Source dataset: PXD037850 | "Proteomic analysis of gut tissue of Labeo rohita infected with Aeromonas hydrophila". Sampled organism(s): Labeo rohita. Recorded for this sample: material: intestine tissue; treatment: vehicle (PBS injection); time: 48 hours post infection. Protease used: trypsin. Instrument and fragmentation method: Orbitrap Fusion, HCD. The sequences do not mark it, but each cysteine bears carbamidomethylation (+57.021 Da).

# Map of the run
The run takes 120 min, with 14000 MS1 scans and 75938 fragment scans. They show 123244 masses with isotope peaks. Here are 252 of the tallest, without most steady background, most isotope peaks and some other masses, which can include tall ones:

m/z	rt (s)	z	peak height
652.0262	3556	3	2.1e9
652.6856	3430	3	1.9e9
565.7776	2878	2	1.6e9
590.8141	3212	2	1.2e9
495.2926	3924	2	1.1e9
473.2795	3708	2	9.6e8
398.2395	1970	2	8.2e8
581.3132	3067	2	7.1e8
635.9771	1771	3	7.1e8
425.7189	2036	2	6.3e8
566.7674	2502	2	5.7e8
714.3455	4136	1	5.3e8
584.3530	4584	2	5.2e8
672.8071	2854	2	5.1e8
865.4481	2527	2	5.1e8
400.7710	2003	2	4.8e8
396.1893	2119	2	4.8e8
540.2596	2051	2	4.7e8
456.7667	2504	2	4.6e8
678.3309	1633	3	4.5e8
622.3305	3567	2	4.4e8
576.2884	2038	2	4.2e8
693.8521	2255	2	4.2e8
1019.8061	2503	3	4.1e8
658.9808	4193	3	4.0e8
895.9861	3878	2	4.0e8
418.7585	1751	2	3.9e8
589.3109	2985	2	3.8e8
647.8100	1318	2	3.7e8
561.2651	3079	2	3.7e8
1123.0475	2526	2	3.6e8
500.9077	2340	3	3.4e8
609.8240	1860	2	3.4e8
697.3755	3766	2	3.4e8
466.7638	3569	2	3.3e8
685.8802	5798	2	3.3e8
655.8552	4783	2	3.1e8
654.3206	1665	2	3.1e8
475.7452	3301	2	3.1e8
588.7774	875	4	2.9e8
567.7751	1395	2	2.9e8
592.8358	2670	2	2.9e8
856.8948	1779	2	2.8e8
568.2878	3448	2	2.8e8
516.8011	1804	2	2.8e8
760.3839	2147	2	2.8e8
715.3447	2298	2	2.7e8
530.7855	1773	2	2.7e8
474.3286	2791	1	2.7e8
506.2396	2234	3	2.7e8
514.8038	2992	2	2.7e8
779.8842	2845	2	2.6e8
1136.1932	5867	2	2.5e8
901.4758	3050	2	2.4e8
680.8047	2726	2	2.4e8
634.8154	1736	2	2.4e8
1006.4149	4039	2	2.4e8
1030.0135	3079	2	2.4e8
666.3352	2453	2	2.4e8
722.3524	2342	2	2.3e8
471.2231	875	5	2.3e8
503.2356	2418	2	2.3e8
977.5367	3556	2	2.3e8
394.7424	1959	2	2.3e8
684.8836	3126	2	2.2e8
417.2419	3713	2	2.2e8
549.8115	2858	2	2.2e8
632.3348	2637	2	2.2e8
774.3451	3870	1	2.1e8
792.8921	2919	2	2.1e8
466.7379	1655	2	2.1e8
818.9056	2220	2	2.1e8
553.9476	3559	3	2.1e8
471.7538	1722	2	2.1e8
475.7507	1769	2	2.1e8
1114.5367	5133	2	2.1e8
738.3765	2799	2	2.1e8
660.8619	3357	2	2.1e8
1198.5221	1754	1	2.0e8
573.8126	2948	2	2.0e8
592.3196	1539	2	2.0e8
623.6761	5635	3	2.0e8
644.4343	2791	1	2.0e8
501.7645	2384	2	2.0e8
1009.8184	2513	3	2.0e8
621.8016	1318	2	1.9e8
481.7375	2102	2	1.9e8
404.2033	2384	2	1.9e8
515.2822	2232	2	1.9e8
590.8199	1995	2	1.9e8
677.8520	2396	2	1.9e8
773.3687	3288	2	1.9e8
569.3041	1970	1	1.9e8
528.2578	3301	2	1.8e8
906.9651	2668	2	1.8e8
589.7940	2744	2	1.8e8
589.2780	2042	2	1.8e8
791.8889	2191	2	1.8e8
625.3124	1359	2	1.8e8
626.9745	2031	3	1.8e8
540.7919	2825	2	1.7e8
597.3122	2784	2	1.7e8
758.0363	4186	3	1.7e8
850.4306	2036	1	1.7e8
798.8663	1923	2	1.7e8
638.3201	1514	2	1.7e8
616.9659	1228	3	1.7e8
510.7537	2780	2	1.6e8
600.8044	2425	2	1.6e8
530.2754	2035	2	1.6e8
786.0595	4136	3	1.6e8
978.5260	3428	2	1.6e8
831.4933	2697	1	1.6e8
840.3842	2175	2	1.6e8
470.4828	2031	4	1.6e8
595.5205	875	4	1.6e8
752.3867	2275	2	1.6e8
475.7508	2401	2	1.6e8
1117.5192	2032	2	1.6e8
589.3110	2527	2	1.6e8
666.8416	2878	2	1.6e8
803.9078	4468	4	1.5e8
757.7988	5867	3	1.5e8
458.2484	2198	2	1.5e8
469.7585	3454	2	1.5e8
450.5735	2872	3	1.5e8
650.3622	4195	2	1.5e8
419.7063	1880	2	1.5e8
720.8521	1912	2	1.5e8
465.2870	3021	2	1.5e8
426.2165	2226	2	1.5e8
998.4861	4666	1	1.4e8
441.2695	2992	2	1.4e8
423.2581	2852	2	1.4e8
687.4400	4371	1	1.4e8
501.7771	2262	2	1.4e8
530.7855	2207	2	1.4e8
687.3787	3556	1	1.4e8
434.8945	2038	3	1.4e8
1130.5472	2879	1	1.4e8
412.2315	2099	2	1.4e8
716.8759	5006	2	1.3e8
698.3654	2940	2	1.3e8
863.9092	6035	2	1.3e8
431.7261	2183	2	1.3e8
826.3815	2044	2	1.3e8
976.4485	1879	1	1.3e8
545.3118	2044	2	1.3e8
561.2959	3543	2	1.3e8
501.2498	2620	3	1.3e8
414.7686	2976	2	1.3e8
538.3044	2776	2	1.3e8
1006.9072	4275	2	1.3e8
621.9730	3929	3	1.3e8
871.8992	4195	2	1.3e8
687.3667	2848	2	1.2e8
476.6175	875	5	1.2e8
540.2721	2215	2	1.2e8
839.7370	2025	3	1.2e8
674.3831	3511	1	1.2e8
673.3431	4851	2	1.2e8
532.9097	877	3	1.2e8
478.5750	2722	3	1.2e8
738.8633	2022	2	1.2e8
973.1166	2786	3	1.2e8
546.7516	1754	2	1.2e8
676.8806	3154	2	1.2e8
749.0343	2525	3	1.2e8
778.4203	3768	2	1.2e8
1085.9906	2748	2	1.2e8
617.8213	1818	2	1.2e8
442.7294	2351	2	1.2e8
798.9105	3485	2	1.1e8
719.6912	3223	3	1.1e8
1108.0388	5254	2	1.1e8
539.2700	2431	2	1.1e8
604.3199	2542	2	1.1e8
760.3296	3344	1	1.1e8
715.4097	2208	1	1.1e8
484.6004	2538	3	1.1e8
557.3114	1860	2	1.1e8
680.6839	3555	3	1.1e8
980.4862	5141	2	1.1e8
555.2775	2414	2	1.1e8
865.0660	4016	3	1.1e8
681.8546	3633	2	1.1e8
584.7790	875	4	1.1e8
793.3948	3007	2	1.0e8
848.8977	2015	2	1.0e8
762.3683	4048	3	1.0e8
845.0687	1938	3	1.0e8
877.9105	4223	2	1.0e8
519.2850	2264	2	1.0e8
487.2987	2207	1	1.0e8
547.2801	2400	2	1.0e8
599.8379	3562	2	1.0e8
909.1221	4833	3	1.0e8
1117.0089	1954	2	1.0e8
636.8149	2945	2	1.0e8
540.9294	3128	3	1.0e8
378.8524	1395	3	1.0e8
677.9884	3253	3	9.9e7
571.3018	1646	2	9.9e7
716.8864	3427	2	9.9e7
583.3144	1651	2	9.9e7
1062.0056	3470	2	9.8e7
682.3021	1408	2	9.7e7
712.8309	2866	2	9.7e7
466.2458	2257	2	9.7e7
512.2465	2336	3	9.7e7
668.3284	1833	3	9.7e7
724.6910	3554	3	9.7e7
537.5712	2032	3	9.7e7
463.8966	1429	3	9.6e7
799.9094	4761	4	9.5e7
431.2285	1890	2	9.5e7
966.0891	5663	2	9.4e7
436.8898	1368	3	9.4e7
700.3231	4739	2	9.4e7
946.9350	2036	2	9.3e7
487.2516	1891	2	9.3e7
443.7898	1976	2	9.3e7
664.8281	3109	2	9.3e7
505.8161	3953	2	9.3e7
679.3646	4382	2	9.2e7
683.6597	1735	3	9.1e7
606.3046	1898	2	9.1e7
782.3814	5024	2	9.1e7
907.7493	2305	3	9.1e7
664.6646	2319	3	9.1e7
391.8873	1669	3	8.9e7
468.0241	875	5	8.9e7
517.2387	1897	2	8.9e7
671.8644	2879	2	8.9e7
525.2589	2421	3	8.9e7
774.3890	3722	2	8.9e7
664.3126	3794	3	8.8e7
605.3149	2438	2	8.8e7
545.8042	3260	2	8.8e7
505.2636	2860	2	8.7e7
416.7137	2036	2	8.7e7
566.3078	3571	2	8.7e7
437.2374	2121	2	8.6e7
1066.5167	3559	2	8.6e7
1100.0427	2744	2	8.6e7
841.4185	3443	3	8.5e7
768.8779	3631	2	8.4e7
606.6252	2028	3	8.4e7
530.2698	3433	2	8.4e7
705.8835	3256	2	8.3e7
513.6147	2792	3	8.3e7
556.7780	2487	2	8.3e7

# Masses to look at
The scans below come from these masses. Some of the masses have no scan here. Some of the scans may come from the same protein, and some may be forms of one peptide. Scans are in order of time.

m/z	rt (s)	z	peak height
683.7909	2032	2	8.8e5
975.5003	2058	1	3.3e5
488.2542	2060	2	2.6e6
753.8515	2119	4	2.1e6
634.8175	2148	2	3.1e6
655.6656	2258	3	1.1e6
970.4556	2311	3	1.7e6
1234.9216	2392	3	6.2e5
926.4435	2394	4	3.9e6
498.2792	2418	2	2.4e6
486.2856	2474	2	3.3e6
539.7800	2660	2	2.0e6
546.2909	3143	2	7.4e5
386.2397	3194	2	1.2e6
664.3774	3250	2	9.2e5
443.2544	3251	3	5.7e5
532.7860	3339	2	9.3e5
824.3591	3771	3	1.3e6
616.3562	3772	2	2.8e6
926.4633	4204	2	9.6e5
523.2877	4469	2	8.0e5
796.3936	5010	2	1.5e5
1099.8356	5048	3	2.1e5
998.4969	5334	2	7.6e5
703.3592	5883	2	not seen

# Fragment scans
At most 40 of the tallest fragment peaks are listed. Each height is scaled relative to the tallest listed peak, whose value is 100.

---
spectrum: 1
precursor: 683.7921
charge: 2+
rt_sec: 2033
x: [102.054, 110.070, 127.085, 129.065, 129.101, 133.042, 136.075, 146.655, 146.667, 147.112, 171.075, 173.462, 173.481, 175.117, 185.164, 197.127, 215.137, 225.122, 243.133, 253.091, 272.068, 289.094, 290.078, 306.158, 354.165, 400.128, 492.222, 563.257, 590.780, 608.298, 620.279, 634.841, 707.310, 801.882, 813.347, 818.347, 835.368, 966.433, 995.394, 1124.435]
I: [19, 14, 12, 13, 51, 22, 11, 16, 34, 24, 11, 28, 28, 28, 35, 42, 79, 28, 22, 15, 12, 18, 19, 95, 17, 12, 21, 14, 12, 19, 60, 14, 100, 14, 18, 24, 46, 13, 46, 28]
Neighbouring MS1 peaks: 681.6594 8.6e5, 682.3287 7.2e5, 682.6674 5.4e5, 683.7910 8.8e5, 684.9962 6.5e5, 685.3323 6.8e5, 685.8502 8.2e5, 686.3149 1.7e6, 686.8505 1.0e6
Peptide candidates:
1. ELECQSGAADMR 0.99
Labelled peaks: 175.12 is y1; 306.16 is y2; 492.22 is y4; 563.26 is y5; 620.28 is y6; 707.31 is y7; 835.37 is y8; 995.39 is y9; 1124.44 is y10; 243.13 is b2; 818.35 is y8-NH3; 225.12 is b2-H2O; 102.05 is a1; 215.14 is a2; 129.07 is internal-GA; 272.07 is internal-EC-H2O; 289.09 is internal-CQ; 290.08 is internal-EC; 133.04 is imm C(cam)

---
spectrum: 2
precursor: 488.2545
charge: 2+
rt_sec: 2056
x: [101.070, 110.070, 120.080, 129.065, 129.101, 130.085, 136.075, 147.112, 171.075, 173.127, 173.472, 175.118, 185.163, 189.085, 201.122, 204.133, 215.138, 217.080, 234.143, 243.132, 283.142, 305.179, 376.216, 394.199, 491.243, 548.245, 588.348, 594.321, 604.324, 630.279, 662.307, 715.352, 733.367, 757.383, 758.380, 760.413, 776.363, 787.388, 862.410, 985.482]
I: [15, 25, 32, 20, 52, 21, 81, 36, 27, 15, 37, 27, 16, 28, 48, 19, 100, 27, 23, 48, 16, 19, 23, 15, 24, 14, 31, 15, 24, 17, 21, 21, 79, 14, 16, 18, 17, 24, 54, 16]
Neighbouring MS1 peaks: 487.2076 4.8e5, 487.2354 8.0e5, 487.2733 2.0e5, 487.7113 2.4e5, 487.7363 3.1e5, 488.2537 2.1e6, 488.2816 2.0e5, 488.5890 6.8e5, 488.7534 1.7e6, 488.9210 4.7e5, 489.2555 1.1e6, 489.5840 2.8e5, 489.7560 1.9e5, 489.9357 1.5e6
Peptide candidates:
1. LEELDAASK 0.99
Labelled peaks: 147.11 is y1; 234.14 is y2; 305.18 is y3; 376.22 is y4; 491.24 is y5; 604.32 is y6; 733.37 is y7; 862.41 is y8; 243.13 is b2; 129.10 is y1-H2O; 130.09 is y1-NH3; 715.35 is y7-H2O; 215.14 is a2

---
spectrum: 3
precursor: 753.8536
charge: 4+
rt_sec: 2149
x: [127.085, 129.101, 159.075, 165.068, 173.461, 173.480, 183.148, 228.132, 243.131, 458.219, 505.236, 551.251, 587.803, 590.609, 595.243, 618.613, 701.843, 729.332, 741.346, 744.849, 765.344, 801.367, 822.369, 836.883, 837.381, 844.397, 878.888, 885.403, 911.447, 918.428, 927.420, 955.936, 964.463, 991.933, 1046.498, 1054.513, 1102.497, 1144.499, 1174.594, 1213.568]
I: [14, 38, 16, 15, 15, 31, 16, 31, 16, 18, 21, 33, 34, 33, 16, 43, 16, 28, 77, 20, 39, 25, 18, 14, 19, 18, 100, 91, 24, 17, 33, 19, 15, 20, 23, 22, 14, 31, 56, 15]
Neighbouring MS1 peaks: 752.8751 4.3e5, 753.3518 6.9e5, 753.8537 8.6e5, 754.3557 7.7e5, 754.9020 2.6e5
Peptide candidates:
1. SAEVKEEAAADAAPAAEEKPEENGAAAEEK 0.90
Labelled peaks: 1144.50 is y11; 801.37 is y15++; 836.88 is y16++; 885.40 is y17++; 590.61 is y17+++; 159.08 is b2; 844.40 is b8; 458.22 is b9++; 551.25 is b11++; 129.10 is y1-H2O; 837.38 is y16++ M+1

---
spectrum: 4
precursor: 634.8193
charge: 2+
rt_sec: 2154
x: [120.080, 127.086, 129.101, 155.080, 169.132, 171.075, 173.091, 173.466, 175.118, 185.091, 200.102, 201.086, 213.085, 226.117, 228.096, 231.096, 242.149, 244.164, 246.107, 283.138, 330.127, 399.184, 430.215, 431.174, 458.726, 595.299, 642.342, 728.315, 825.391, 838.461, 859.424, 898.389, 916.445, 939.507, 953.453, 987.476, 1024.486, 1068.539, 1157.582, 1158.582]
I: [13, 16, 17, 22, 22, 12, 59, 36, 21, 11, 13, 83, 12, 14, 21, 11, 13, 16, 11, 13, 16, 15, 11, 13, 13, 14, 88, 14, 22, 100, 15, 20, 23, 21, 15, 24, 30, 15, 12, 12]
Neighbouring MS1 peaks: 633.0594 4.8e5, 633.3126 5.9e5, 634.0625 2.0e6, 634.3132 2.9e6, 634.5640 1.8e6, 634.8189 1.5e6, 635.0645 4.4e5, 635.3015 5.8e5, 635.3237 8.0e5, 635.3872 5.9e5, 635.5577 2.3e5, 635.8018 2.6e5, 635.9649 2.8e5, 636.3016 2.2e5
Peptide candidates:
1. AEETPVPAETPK 0.90
Labelled peaks: 244.16 is y2; 642.34 is y6; 838.46 is y8; 939.51 is y9; 1068.54 is y10; 201.09 is b2; 330.13 is b3; 431.17 is b4; 129.10 is y1-H2O; 173.09 is a2; 213.09 is internal-ET-H2O; 231.10 is internal-ET; 399.18 is internal-PAET

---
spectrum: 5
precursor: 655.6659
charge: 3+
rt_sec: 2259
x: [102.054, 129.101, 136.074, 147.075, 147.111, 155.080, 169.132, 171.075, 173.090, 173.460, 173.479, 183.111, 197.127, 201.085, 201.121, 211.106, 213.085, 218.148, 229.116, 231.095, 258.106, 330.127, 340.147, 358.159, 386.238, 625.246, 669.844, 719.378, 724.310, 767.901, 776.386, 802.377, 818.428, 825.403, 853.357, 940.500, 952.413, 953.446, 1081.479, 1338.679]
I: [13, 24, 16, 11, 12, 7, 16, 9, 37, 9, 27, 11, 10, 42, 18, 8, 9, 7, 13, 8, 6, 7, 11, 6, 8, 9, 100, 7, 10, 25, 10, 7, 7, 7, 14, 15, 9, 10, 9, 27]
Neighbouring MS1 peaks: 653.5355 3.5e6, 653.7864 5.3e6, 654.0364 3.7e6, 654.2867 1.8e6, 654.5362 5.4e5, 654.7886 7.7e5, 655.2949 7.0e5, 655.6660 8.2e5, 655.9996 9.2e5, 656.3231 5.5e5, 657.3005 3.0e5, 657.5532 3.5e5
Relative to scan 4, this peptide measures about 696.35 Da heavier. Shared peaks include scan 4's b2 and b3. Moved by the same mass: scan 4's y2 to 940.50 (y9 here), y6 to 1338.68 (y13 here).
Peptide candidates:
1. AEETPVPAETPKAEEPAAK 0.99
Labelled peaks: 147.11 is y1; 218.15 is y2; 386.24 is y4; 940.50 is y9; 1338.68 is y13; 669.84 is y13++; 719.38 is y14++; 767.90 is y15++; 818.43 is y16++; 201.09 is b2; 330.13 is b3; 129.10 is y1-H2O; 201.12 is y2-NH3; 173.09 is a2; 169.13 is internal-PV-CO; 197.13 is internal-PV; 213.09 is internal-ET-H2O; 231.10 is internal-ET; 102.05 is imm E

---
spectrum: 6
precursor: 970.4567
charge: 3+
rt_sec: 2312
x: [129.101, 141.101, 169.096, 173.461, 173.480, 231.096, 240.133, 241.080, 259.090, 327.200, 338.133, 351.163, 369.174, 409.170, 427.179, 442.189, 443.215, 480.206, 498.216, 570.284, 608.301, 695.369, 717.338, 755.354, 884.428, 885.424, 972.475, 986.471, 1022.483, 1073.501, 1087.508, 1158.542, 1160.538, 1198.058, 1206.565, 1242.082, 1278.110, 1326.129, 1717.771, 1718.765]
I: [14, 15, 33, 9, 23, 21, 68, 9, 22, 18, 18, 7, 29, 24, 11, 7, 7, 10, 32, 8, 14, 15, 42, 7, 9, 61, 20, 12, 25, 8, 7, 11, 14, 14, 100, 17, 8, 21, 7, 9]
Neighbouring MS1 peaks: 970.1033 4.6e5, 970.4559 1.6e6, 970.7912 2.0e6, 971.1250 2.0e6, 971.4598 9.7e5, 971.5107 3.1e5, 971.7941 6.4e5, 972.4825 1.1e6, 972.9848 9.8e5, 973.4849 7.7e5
Peptide candidates:
1. EEPAAPAAEPTKPTEETSSTPAPSEQKE 0.90
Labelled peaks: 717.34 is y6; 885.42 is y8; 443.22 is y8++; 986.47 is y9; 1073.50 is y10; 1160.54 is y11; 1717.77 is y16; 1022.48 is y19++; 1206.57 is y23++; 1242.08 is y24++; 1326.13 is y26++; 259.09 is b2; 427.18 is b4; 498.22 is b5; 1198.06 is y23-NH3++; 241.08 is b2-H2O; 338.13 is b3-H2O; 409.17 is b4-H2O; 480.21 is b5-H2O; 231.10 is a2; 141.10 is internal-PA-CO; 169.10 is internal-PA; 240.13 is internal-PAA; 327.20 is internal-PTK; 369.17 is internal-EPAA; 442.19 is internal-PSEQ; 570.28 is internal-PSEQK; 1718.77 is y16 M+1

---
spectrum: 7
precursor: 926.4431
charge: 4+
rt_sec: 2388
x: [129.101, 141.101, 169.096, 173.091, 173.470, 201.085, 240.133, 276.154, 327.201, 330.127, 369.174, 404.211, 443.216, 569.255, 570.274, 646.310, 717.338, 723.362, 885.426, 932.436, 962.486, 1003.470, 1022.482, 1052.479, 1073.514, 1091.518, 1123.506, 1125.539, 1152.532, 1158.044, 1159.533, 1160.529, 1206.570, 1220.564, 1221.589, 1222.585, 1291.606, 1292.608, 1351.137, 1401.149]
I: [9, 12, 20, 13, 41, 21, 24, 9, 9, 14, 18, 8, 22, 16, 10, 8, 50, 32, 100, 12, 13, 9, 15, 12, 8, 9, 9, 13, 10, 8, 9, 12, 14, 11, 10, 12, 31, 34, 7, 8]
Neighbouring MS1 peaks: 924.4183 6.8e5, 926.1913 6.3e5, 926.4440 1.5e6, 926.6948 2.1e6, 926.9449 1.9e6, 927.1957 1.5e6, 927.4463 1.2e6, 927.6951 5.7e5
Compared with scan 6, this peptide measures about 793.40 Da heavier. Shared peaks include that scan's y6, y8, y8++, y10, y11, y19++ and y23++. Moved by the same mass: that scan's b2 to 1052.48 (b10 here), b4 to 1220.56 (b12 here), b5 to 1291.61 (b13 here).
Peptide candidates:
1. AEEPAAPKEEPAAPAAEPTKPTEETSSTPAPSEQKE 0.90
Labelled peaks: 276.15 is y2; 404.21 is y3; 717.34 is y6; 885.43 is y8; 443.22 is y8++; 1073.51 is y10; 1160.53 is y11; 1022.48 is y19++; 1158.04 is y22++; 1206.57 is y23++; 201.09 is b2; 330.13 is b3; 569.26 is b6; 1052.48 is b10; 1220.56 is b12; 1291.61 is b13; 646.31 is b13++; 1221.59 is b24++; 1401.15 is b28-NH3++; 173.09 is a2; 141.10 is internal-PA-CO; 169.10 is internal-PA; 240.13 is internal-PAA; 327.20 is internal-PTK; 369.17 is internal-EPAA; 1292.61 is b13 M+1

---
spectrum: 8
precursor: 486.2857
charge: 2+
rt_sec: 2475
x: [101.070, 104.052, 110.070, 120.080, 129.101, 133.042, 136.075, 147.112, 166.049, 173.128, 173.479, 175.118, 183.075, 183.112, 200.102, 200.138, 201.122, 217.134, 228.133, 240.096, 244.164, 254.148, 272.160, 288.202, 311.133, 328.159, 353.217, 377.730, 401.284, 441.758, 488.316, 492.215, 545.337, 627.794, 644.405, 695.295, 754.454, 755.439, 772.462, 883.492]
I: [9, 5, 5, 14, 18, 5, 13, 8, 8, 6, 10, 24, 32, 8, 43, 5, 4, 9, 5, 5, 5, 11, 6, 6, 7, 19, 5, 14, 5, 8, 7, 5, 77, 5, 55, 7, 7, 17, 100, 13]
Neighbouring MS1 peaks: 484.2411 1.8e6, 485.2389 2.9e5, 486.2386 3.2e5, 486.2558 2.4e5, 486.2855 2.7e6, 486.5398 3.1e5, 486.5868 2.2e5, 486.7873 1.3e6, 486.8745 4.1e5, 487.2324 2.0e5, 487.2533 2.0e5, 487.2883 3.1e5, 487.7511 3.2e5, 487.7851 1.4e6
Peptide candidates:
1. AQQVGSLLR 0.99
Labelled peaks: 175.12 is y1; 288.20 is y2; 401.28 is y3; 488.32 is y4; 545.34 is y5; 644.41 is y6; 772.46 is y7; 200.10 is b2; 328.16 is b3; 754.45 is y7-H2O; 755.44 is y7-NH3; 377.73 is y7-H2O++; 883.49 is y8-NH3; 441.76 is y8-H2O++; 183.08 is b2-NH3; 311.13 is b3-NH3; 173.13 is internal-SL-CO; 183.11 is internal-SL-H2O; 200.14 is internal-QV-CO; 201.12 is internal-SL; 228.13 is internal-QV; 101.07 is imm Q

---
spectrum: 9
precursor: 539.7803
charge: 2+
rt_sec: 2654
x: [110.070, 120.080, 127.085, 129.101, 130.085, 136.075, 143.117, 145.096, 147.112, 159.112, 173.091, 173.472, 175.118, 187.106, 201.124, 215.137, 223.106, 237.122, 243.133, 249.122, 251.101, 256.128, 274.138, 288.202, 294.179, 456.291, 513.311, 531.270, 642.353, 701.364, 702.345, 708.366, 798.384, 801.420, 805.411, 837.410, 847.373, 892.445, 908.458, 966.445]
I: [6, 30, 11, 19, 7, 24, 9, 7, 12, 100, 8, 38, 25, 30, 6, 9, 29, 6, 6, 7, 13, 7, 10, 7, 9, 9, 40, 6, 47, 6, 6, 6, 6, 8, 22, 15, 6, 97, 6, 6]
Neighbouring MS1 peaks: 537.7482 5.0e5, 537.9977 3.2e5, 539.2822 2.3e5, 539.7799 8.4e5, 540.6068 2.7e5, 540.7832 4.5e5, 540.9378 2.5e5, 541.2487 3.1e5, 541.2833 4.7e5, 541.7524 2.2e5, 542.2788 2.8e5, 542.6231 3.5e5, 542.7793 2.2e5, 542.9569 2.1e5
Peptide candidates:
1. SVSYEGPALR 0.99
Labelled peaks: 175.12 is y1; 288.20 is y2; 456.29 is y4; 513.31 is y5; 642.35 is y6; 805.41 is y7; 892.45 is y8; 187.11 is b2; 274.14 is b3; 256.13 is b3-H2O; 159.11 is a2; 223.11 is internal-SY-CO; 251.10 is internal-SY; 136.08 is imm Y

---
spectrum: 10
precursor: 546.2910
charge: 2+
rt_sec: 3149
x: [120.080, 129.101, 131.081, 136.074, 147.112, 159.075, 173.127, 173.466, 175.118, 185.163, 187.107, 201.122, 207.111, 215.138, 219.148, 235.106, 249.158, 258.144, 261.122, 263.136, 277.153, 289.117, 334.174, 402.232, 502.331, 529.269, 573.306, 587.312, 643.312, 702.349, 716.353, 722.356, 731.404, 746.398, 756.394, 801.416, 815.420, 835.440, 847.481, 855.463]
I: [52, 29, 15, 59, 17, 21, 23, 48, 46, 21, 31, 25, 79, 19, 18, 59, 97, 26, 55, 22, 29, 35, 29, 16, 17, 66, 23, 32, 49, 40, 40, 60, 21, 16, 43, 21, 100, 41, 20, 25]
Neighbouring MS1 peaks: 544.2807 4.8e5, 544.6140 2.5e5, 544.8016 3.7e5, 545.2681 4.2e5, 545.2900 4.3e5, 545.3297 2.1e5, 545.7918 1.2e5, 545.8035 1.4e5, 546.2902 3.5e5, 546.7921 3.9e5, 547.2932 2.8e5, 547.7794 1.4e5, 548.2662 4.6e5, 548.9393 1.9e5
Peptide candidates:
1. YIVESLPDR 0.99
Labelled peaks: 175.12 is y1; 587.31 is y5; 716.35 is y6; 815.42 is y7; 277.15 is b2; 249.16 is a2; 136.07 is imm Y
Probably co-isolated: SFVLNPAEGR (2+, m/z 545.29): 235.11 is b2; 334.17 is b3; 529.27 is y5; 643.31 is y6; 756.39 is y7; 855.46 is y8

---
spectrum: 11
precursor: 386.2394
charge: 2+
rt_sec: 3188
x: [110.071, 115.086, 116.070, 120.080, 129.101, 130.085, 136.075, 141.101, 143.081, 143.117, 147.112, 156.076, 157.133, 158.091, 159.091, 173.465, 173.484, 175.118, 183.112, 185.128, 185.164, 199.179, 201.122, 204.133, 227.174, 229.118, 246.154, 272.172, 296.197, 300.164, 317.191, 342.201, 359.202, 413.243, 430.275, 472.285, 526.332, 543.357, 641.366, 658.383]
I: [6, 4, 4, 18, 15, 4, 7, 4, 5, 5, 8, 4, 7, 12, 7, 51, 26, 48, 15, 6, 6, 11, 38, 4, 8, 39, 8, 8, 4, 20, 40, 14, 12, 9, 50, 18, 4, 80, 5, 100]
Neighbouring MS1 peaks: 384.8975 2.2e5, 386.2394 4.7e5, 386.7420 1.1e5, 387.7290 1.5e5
Peptide candidates:
1. IDLLAAR 0.98
Labelled peaks: 175.12 is y1; 246.15 is y2; 317.19 is y3; 430.28 is y4; 543.36 is y5; 658.38 is y6; 229.12 is b2; 342.20 is b3; 158.09 is y1-NH3; 300.16 is y3-NH3; 526.33 is y5-NH3; 201.12 is a2; 115.09 is internal-AA-CO; 143.08 is internal-AA; 157.13 is internal-LA-CO; 185.13 is internal-LA; 199.18 is internal-LL-CO; 227.17 is internal-LL

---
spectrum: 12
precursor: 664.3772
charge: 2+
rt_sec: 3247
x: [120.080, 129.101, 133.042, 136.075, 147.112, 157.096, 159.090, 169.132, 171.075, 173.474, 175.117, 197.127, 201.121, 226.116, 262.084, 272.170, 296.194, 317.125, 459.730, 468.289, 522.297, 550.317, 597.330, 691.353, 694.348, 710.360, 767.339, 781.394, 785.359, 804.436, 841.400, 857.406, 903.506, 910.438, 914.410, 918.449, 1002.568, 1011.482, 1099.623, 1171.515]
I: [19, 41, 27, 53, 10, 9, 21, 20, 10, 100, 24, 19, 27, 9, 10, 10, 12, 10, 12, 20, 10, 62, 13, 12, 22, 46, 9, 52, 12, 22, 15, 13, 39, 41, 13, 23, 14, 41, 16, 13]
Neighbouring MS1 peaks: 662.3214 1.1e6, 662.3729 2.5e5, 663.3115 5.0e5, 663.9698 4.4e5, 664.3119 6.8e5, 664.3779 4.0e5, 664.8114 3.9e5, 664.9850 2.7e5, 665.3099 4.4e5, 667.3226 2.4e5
Peptide candidates:
1. DLPVVLEETGKK 0.99
Labelled peaks: 147.11 is y1; 691.35 is y6; 804.44 is y7; 903.51 is y8; 1002.57 is y9; 1099.62 is y10; 550.32 is y10++; 129.10 is y1-H2O; 201.12 is a2; 296.19 is internal-PVV

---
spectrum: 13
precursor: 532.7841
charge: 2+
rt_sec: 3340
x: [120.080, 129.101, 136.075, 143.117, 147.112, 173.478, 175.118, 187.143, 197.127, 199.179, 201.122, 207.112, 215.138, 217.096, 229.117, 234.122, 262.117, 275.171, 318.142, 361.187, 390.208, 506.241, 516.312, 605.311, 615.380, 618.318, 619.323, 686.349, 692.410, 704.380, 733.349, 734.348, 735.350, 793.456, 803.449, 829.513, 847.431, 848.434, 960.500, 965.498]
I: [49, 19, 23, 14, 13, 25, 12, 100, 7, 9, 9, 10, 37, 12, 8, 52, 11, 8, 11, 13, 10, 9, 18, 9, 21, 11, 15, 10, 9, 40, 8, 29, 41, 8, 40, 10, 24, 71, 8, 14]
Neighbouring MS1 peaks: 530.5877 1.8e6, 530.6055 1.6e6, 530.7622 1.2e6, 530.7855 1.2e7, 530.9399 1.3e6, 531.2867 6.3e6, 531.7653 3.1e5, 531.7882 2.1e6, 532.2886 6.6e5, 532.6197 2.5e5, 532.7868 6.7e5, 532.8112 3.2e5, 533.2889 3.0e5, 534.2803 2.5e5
Peptide candidates:
1. NFVVEDTLK 0.99
Labelled peaks: 147.11 is y1; 605.31 is y5; 704.38 is y6; 803.45 is y7; 262.12 is b2; 361.19 is b3; 129.10 is y1-H2O; 234.12 is a2; 120.08 is imm F

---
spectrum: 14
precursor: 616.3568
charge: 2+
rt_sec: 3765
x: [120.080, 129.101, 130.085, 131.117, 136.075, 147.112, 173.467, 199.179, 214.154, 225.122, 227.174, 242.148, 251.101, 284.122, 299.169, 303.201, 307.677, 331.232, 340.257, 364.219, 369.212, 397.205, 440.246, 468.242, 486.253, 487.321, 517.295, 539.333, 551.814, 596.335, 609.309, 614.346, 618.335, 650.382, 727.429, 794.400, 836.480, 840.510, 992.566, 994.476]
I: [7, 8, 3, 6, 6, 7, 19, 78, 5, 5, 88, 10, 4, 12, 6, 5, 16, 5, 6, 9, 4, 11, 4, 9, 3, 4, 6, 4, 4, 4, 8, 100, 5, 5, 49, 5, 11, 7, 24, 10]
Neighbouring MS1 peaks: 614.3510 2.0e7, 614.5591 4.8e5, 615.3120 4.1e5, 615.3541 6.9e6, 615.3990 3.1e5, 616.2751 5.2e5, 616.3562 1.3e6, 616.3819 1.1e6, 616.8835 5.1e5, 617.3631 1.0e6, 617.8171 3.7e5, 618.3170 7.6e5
Peptide candidates: no reliable match

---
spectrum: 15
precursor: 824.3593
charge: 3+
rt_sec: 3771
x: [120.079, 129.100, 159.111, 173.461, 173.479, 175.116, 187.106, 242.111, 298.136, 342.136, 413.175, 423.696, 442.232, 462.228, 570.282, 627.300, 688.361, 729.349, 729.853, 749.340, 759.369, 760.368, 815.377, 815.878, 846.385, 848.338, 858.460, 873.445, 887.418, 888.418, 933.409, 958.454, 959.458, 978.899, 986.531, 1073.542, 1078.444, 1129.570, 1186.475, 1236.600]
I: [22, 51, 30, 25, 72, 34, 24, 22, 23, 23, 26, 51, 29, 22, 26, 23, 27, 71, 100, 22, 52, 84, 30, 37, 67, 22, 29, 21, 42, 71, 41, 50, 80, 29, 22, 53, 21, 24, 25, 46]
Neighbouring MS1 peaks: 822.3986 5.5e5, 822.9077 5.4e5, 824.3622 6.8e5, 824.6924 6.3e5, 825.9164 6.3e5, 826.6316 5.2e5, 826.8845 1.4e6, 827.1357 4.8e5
Peptide candidates:
1. VSEEAFLKECDDDSPGTEWEK 0.90
Labelled peaks: 462.23 is y3; 749.34 is y6; 846.39 is y7; 423.70 is y7++; 933.41 is y8; 848.34 is y14++; 1078.44 is y18++; 1186.48 is y20++; 187.11 is b2; 129.10 is y1-H2O; 298.14 is b3-H2O; 159.11 is a2; 242.11 is internal-SPG; 120.08 is imm F

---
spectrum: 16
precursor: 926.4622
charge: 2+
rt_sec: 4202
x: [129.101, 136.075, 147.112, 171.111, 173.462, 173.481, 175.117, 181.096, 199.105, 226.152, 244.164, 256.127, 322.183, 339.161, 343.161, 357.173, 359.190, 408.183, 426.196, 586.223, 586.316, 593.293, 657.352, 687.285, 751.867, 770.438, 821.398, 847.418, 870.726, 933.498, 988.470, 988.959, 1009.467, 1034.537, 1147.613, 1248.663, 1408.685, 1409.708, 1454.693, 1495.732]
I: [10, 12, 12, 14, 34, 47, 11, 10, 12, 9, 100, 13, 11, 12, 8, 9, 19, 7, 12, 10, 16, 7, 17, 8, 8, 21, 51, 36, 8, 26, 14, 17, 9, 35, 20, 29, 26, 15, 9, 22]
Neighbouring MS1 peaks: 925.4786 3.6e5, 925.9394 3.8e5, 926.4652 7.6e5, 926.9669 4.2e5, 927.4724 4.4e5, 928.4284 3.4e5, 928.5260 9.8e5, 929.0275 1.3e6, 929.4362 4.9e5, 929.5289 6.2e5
Peptide candidates:
1. TGPTSCTLTYLAQVDPK 0.99
Labelled peaks: 147.11 is y1; 244.16 is y2; 359.19 is y3; 586.32 is y5; 657.35 is y6; 770.44 is y7; 933.50 is y8; 1034.54 is y9; 1248.66 is y11; 1495.73 is y13; 847.42 is y15++; 256.13 is b3; 357.17 is b4; 129.10 is y1-H2O; 226.15 is y2-H2O; 339.16 is b4-H2O; 426.20 is b5-H2O; 586.22 is b6-H2O; 171.11 is internal-PT-CO; 181.10 is internal-PT-H2O; 199.11 is internal-PT; 343.16 is internal-QVD; 136.08 is imm Y

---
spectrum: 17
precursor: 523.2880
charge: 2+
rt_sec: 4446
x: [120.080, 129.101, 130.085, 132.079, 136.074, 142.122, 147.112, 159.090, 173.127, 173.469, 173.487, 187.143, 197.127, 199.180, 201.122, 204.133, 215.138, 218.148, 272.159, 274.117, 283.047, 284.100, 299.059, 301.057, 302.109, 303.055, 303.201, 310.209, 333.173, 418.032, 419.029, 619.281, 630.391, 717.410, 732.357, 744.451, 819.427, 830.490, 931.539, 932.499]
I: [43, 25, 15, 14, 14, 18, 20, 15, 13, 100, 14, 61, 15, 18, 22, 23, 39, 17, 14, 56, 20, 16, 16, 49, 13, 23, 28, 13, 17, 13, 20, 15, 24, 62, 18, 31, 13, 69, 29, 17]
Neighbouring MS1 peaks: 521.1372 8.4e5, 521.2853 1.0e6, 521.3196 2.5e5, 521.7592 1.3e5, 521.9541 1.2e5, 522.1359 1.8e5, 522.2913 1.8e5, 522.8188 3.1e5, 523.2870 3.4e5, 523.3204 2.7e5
Peptide candidates:
1. DWNTLIVGK 0.60
Labelled peaks: 147.11 is y1; 204.13 is y2; 303.20 is y3; 744.45 is y7; 302.11 is b2; 129.10 is y1-H2O; 130.09 is y1-NH3; 284.10 is b2-H2O; 274.12 is a2; 159.09 is imm W
Probably co-isolated: LTLSALIDAK (2+, m/z 522.82): 215.14 is b2; 218.15 is y2; 333.17 is y3; 717.41 is y7; 830.49 is y8; 931.54 is y9

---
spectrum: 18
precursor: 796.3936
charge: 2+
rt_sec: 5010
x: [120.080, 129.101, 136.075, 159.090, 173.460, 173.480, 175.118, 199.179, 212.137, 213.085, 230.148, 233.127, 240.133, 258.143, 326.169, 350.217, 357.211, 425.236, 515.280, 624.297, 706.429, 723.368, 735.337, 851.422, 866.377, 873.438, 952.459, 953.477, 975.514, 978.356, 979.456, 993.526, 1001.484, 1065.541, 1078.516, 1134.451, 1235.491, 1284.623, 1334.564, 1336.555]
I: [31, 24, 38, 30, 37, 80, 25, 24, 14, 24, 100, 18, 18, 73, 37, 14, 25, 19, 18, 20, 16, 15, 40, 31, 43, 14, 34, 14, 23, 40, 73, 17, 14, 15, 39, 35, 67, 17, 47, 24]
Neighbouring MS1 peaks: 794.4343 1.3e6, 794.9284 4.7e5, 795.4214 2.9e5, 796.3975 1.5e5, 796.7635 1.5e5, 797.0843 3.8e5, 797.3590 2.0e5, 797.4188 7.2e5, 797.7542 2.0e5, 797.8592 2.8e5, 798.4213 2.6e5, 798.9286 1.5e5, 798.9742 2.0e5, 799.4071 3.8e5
Peptide candidates:
1. TSPDLVLMGEWTSR 0.90
Labelled peaks: 175.12 is y1; 735.34 is y6; 866.38 is y7; 979.46 is y8; 258.14 is a3; 326.17 is internal-PDL; 425.24 is internal-PDLV; 159.09 is imm W

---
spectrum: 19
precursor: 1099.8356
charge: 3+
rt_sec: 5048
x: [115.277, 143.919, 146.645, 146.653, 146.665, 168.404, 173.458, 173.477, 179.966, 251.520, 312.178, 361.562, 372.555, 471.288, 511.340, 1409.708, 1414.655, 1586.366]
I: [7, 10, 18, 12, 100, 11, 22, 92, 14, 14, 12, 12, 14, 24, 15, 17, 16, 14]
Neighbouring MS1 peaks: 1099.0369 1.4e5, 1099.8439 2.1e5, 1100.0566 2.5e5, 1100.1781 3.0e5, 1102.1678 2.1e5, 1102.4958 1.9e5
Peptide candidates: unidentified

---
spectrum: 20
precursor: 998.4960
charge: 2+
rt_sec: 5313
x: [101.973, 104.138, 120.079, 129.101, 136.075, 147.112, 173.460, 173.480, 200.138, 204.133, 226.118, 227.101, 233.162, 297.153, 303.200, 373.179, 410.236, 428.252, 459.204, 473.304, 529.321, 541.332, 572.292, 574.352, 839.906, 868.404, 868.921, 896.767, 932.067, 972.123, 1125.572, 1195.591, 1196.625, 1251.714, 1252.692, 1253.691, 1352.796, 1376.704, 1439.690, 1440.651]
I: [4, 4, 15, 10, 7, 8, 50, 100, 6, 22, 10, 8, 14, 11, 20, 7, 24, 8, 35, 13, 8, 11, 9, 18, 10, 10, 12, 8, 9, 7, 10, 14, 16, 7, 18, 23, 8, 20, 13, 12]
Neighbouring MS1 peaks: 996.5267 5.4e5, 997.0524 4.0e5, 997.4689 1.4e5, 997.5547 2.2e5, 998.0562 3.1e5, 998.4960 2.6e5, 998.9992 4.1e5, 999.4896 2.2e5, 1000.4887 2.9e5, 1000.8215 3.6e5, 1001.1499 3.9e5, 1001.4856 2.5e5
Peptide candidates:
1. FLGPAADEACQYVTGIVGK 0.99
Labelled peaks: 147.11 is y1; 204.13 is y2; 303.20 is y3; 473.30 is y5; 574.35 is y6; 839.91 is y16++; 129.10 is y1-H2O; 233.16 is a2; 226.12 is internal-GPA; 297.15 is internal-GPAA; 120.08 is imm F; 136.08 is imm Y

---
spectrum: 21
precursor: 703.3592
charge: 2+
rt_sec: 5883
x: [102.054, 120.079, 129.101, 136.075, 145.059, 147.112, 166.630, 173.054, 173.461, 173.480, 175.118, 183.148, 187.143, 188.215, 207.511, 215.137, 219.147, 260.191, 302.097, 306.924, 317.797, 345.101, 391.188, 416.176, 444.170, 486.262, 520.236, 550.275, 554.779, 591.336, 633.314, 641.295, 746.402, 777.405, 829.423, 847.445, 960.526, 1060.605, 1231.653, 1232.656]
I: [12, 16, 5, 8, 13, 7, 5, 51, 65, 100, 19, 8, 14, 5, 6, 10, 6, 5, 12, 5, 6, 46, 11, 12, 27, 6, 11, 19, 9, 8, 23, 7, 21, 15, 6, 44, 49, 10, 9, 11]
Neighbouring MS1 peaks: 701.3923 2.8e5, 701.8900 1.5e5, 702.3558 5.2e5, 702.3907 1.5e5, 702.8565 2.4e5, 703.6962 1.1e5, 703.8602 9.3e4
Peptide candidates: not identified

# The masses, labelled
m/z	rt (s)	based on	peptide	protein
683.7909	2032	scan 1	ELECQSGAADMR	CDK5 regulatory subunit-associated 3 (A0A498LSG3)
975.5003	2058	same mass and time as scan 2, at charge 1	LEELDAASK	Clathrin light chain (A0A498N4R1)
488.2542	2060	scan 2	LEELDAASK	Clathrin light chain (A0A498N4R1)
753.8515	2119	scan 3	SAEVKEEAAADAAPAAEEKPEENGAAAEEK	MARCKS-related-like protein (A0A498LYF0)
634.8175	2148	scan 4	AEETPVPAETPK	MARCKS-related-like protein (A0A498LYF0)
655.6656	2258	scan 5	AEETPVPAETPKAEEPAAK	MARCKS-related-like protein (A0A498LYF0)
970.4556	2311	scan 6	EEPAAPAAEPTKPTEETSSTPAPSEQKE	MARCKS-related-like protein (A0A498LYF0)
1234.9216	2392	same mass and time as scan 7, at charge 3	AEEPAAPKEEPAAPAAEPTKPTEETSSTPAPSEQKE	MARCKS-related-like protein (A0A498LYF0)
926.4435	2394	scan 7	AEEPAAPKEEPAAPAAEPTKPTEETSSTPAPSEQKE	MARCKS-related-like protein (A0A498LYF0)
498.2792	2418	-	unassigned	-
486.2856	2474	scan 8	AQQVGSLLR	AP-2 complex subunit alpha-2-like isoform X5 (A0A498NQ62)
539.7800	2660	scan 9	SVSYEGPALR	CDK5 regulatory subunit-associated 3 (A0A498LSG3)
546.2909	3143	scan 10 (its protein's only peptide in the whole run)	YIVESLPDR	Arachidonate 5-lipoxygenase-like protein (A0A498MV47) (rests on one peptide)
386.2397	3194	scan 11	IDLLAAR	CDK5 regulatory subunit-associated 3 (A0A498LSG3)
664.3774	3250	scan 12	DLPVVLEETGKK	CDK5 regulatory subunit-associated 3 (A0A498LSG3)
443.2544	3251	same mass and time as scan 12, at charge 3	DLPVVLEETGKK	CDK5 regulatory subunit-associated 3 (A0A498LSG3)
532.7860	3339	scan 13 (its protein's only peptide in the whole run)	NFVVEDTLK	Motile sperm domain-containing protein 2 (A0ABQ8MGG6) (rests on one peptide)
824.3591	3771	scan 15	VSEEAFLKECDDDSPGTEWEK	Clathrin light chain (A0A498N4R1)
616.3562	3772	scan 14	unassigned	-
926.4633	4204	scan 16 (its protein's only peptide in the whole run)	TGPTSCTLTYLAQVDPK	START domain-containing protein 10 (A0A498MIP6) (rests on one peptide)
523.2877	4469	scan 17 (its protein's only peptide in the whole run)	DWNTLIVGK (uncertain)	Protein arginine N-methyltransferase 5 (A0A498NGI1), if the peptide is right (rests on one peptide)
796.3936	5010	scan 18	TSPDLVLMGEWTSR	AP-2 complex subunit alpha-2-like isoform X5 (A0A498NQ62)
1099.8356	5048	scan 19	unassigned	-
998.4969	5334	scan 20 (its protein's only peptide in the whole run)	FLGPAADEACQYVTGIVGK	NACHT, LRR and PYD domains-containing protein 12 (A0ABQ8L2X9) (rests on one peptide)
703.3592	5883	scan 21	unassigned	-

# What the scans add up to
- Scans 1, 9, 11 and 12: 4 peptides of CDK5 regulatory subunit-associated 3 (ROHU_031331, A0A498LSG3). These scans cover residues 304-313, 330-341, 368-379 and 654-660 of its 688 residues.
- Scans 2 and 15: 2 peptides of Clathrin light chain (ROHU_018837, A0A498N4R1). These scans cover residues 136-144 and 178-198 of its 233 residues.
- Scans 3, 4, 5, 6 and 7: 5 peptides of MARCKS-related-like protein (ROHU_036865, A0A498LYF0). These scans cover residues 117-146 and 153-207 of its 207 residues.
- Scans 8 and 18: 2 peptides of AP-2 complex subunit alpha-2-like isoform X5 (ROHU_015430, A0A498NQ62). These scans cover residues 178-191 and 814-822 of its 1251 residues.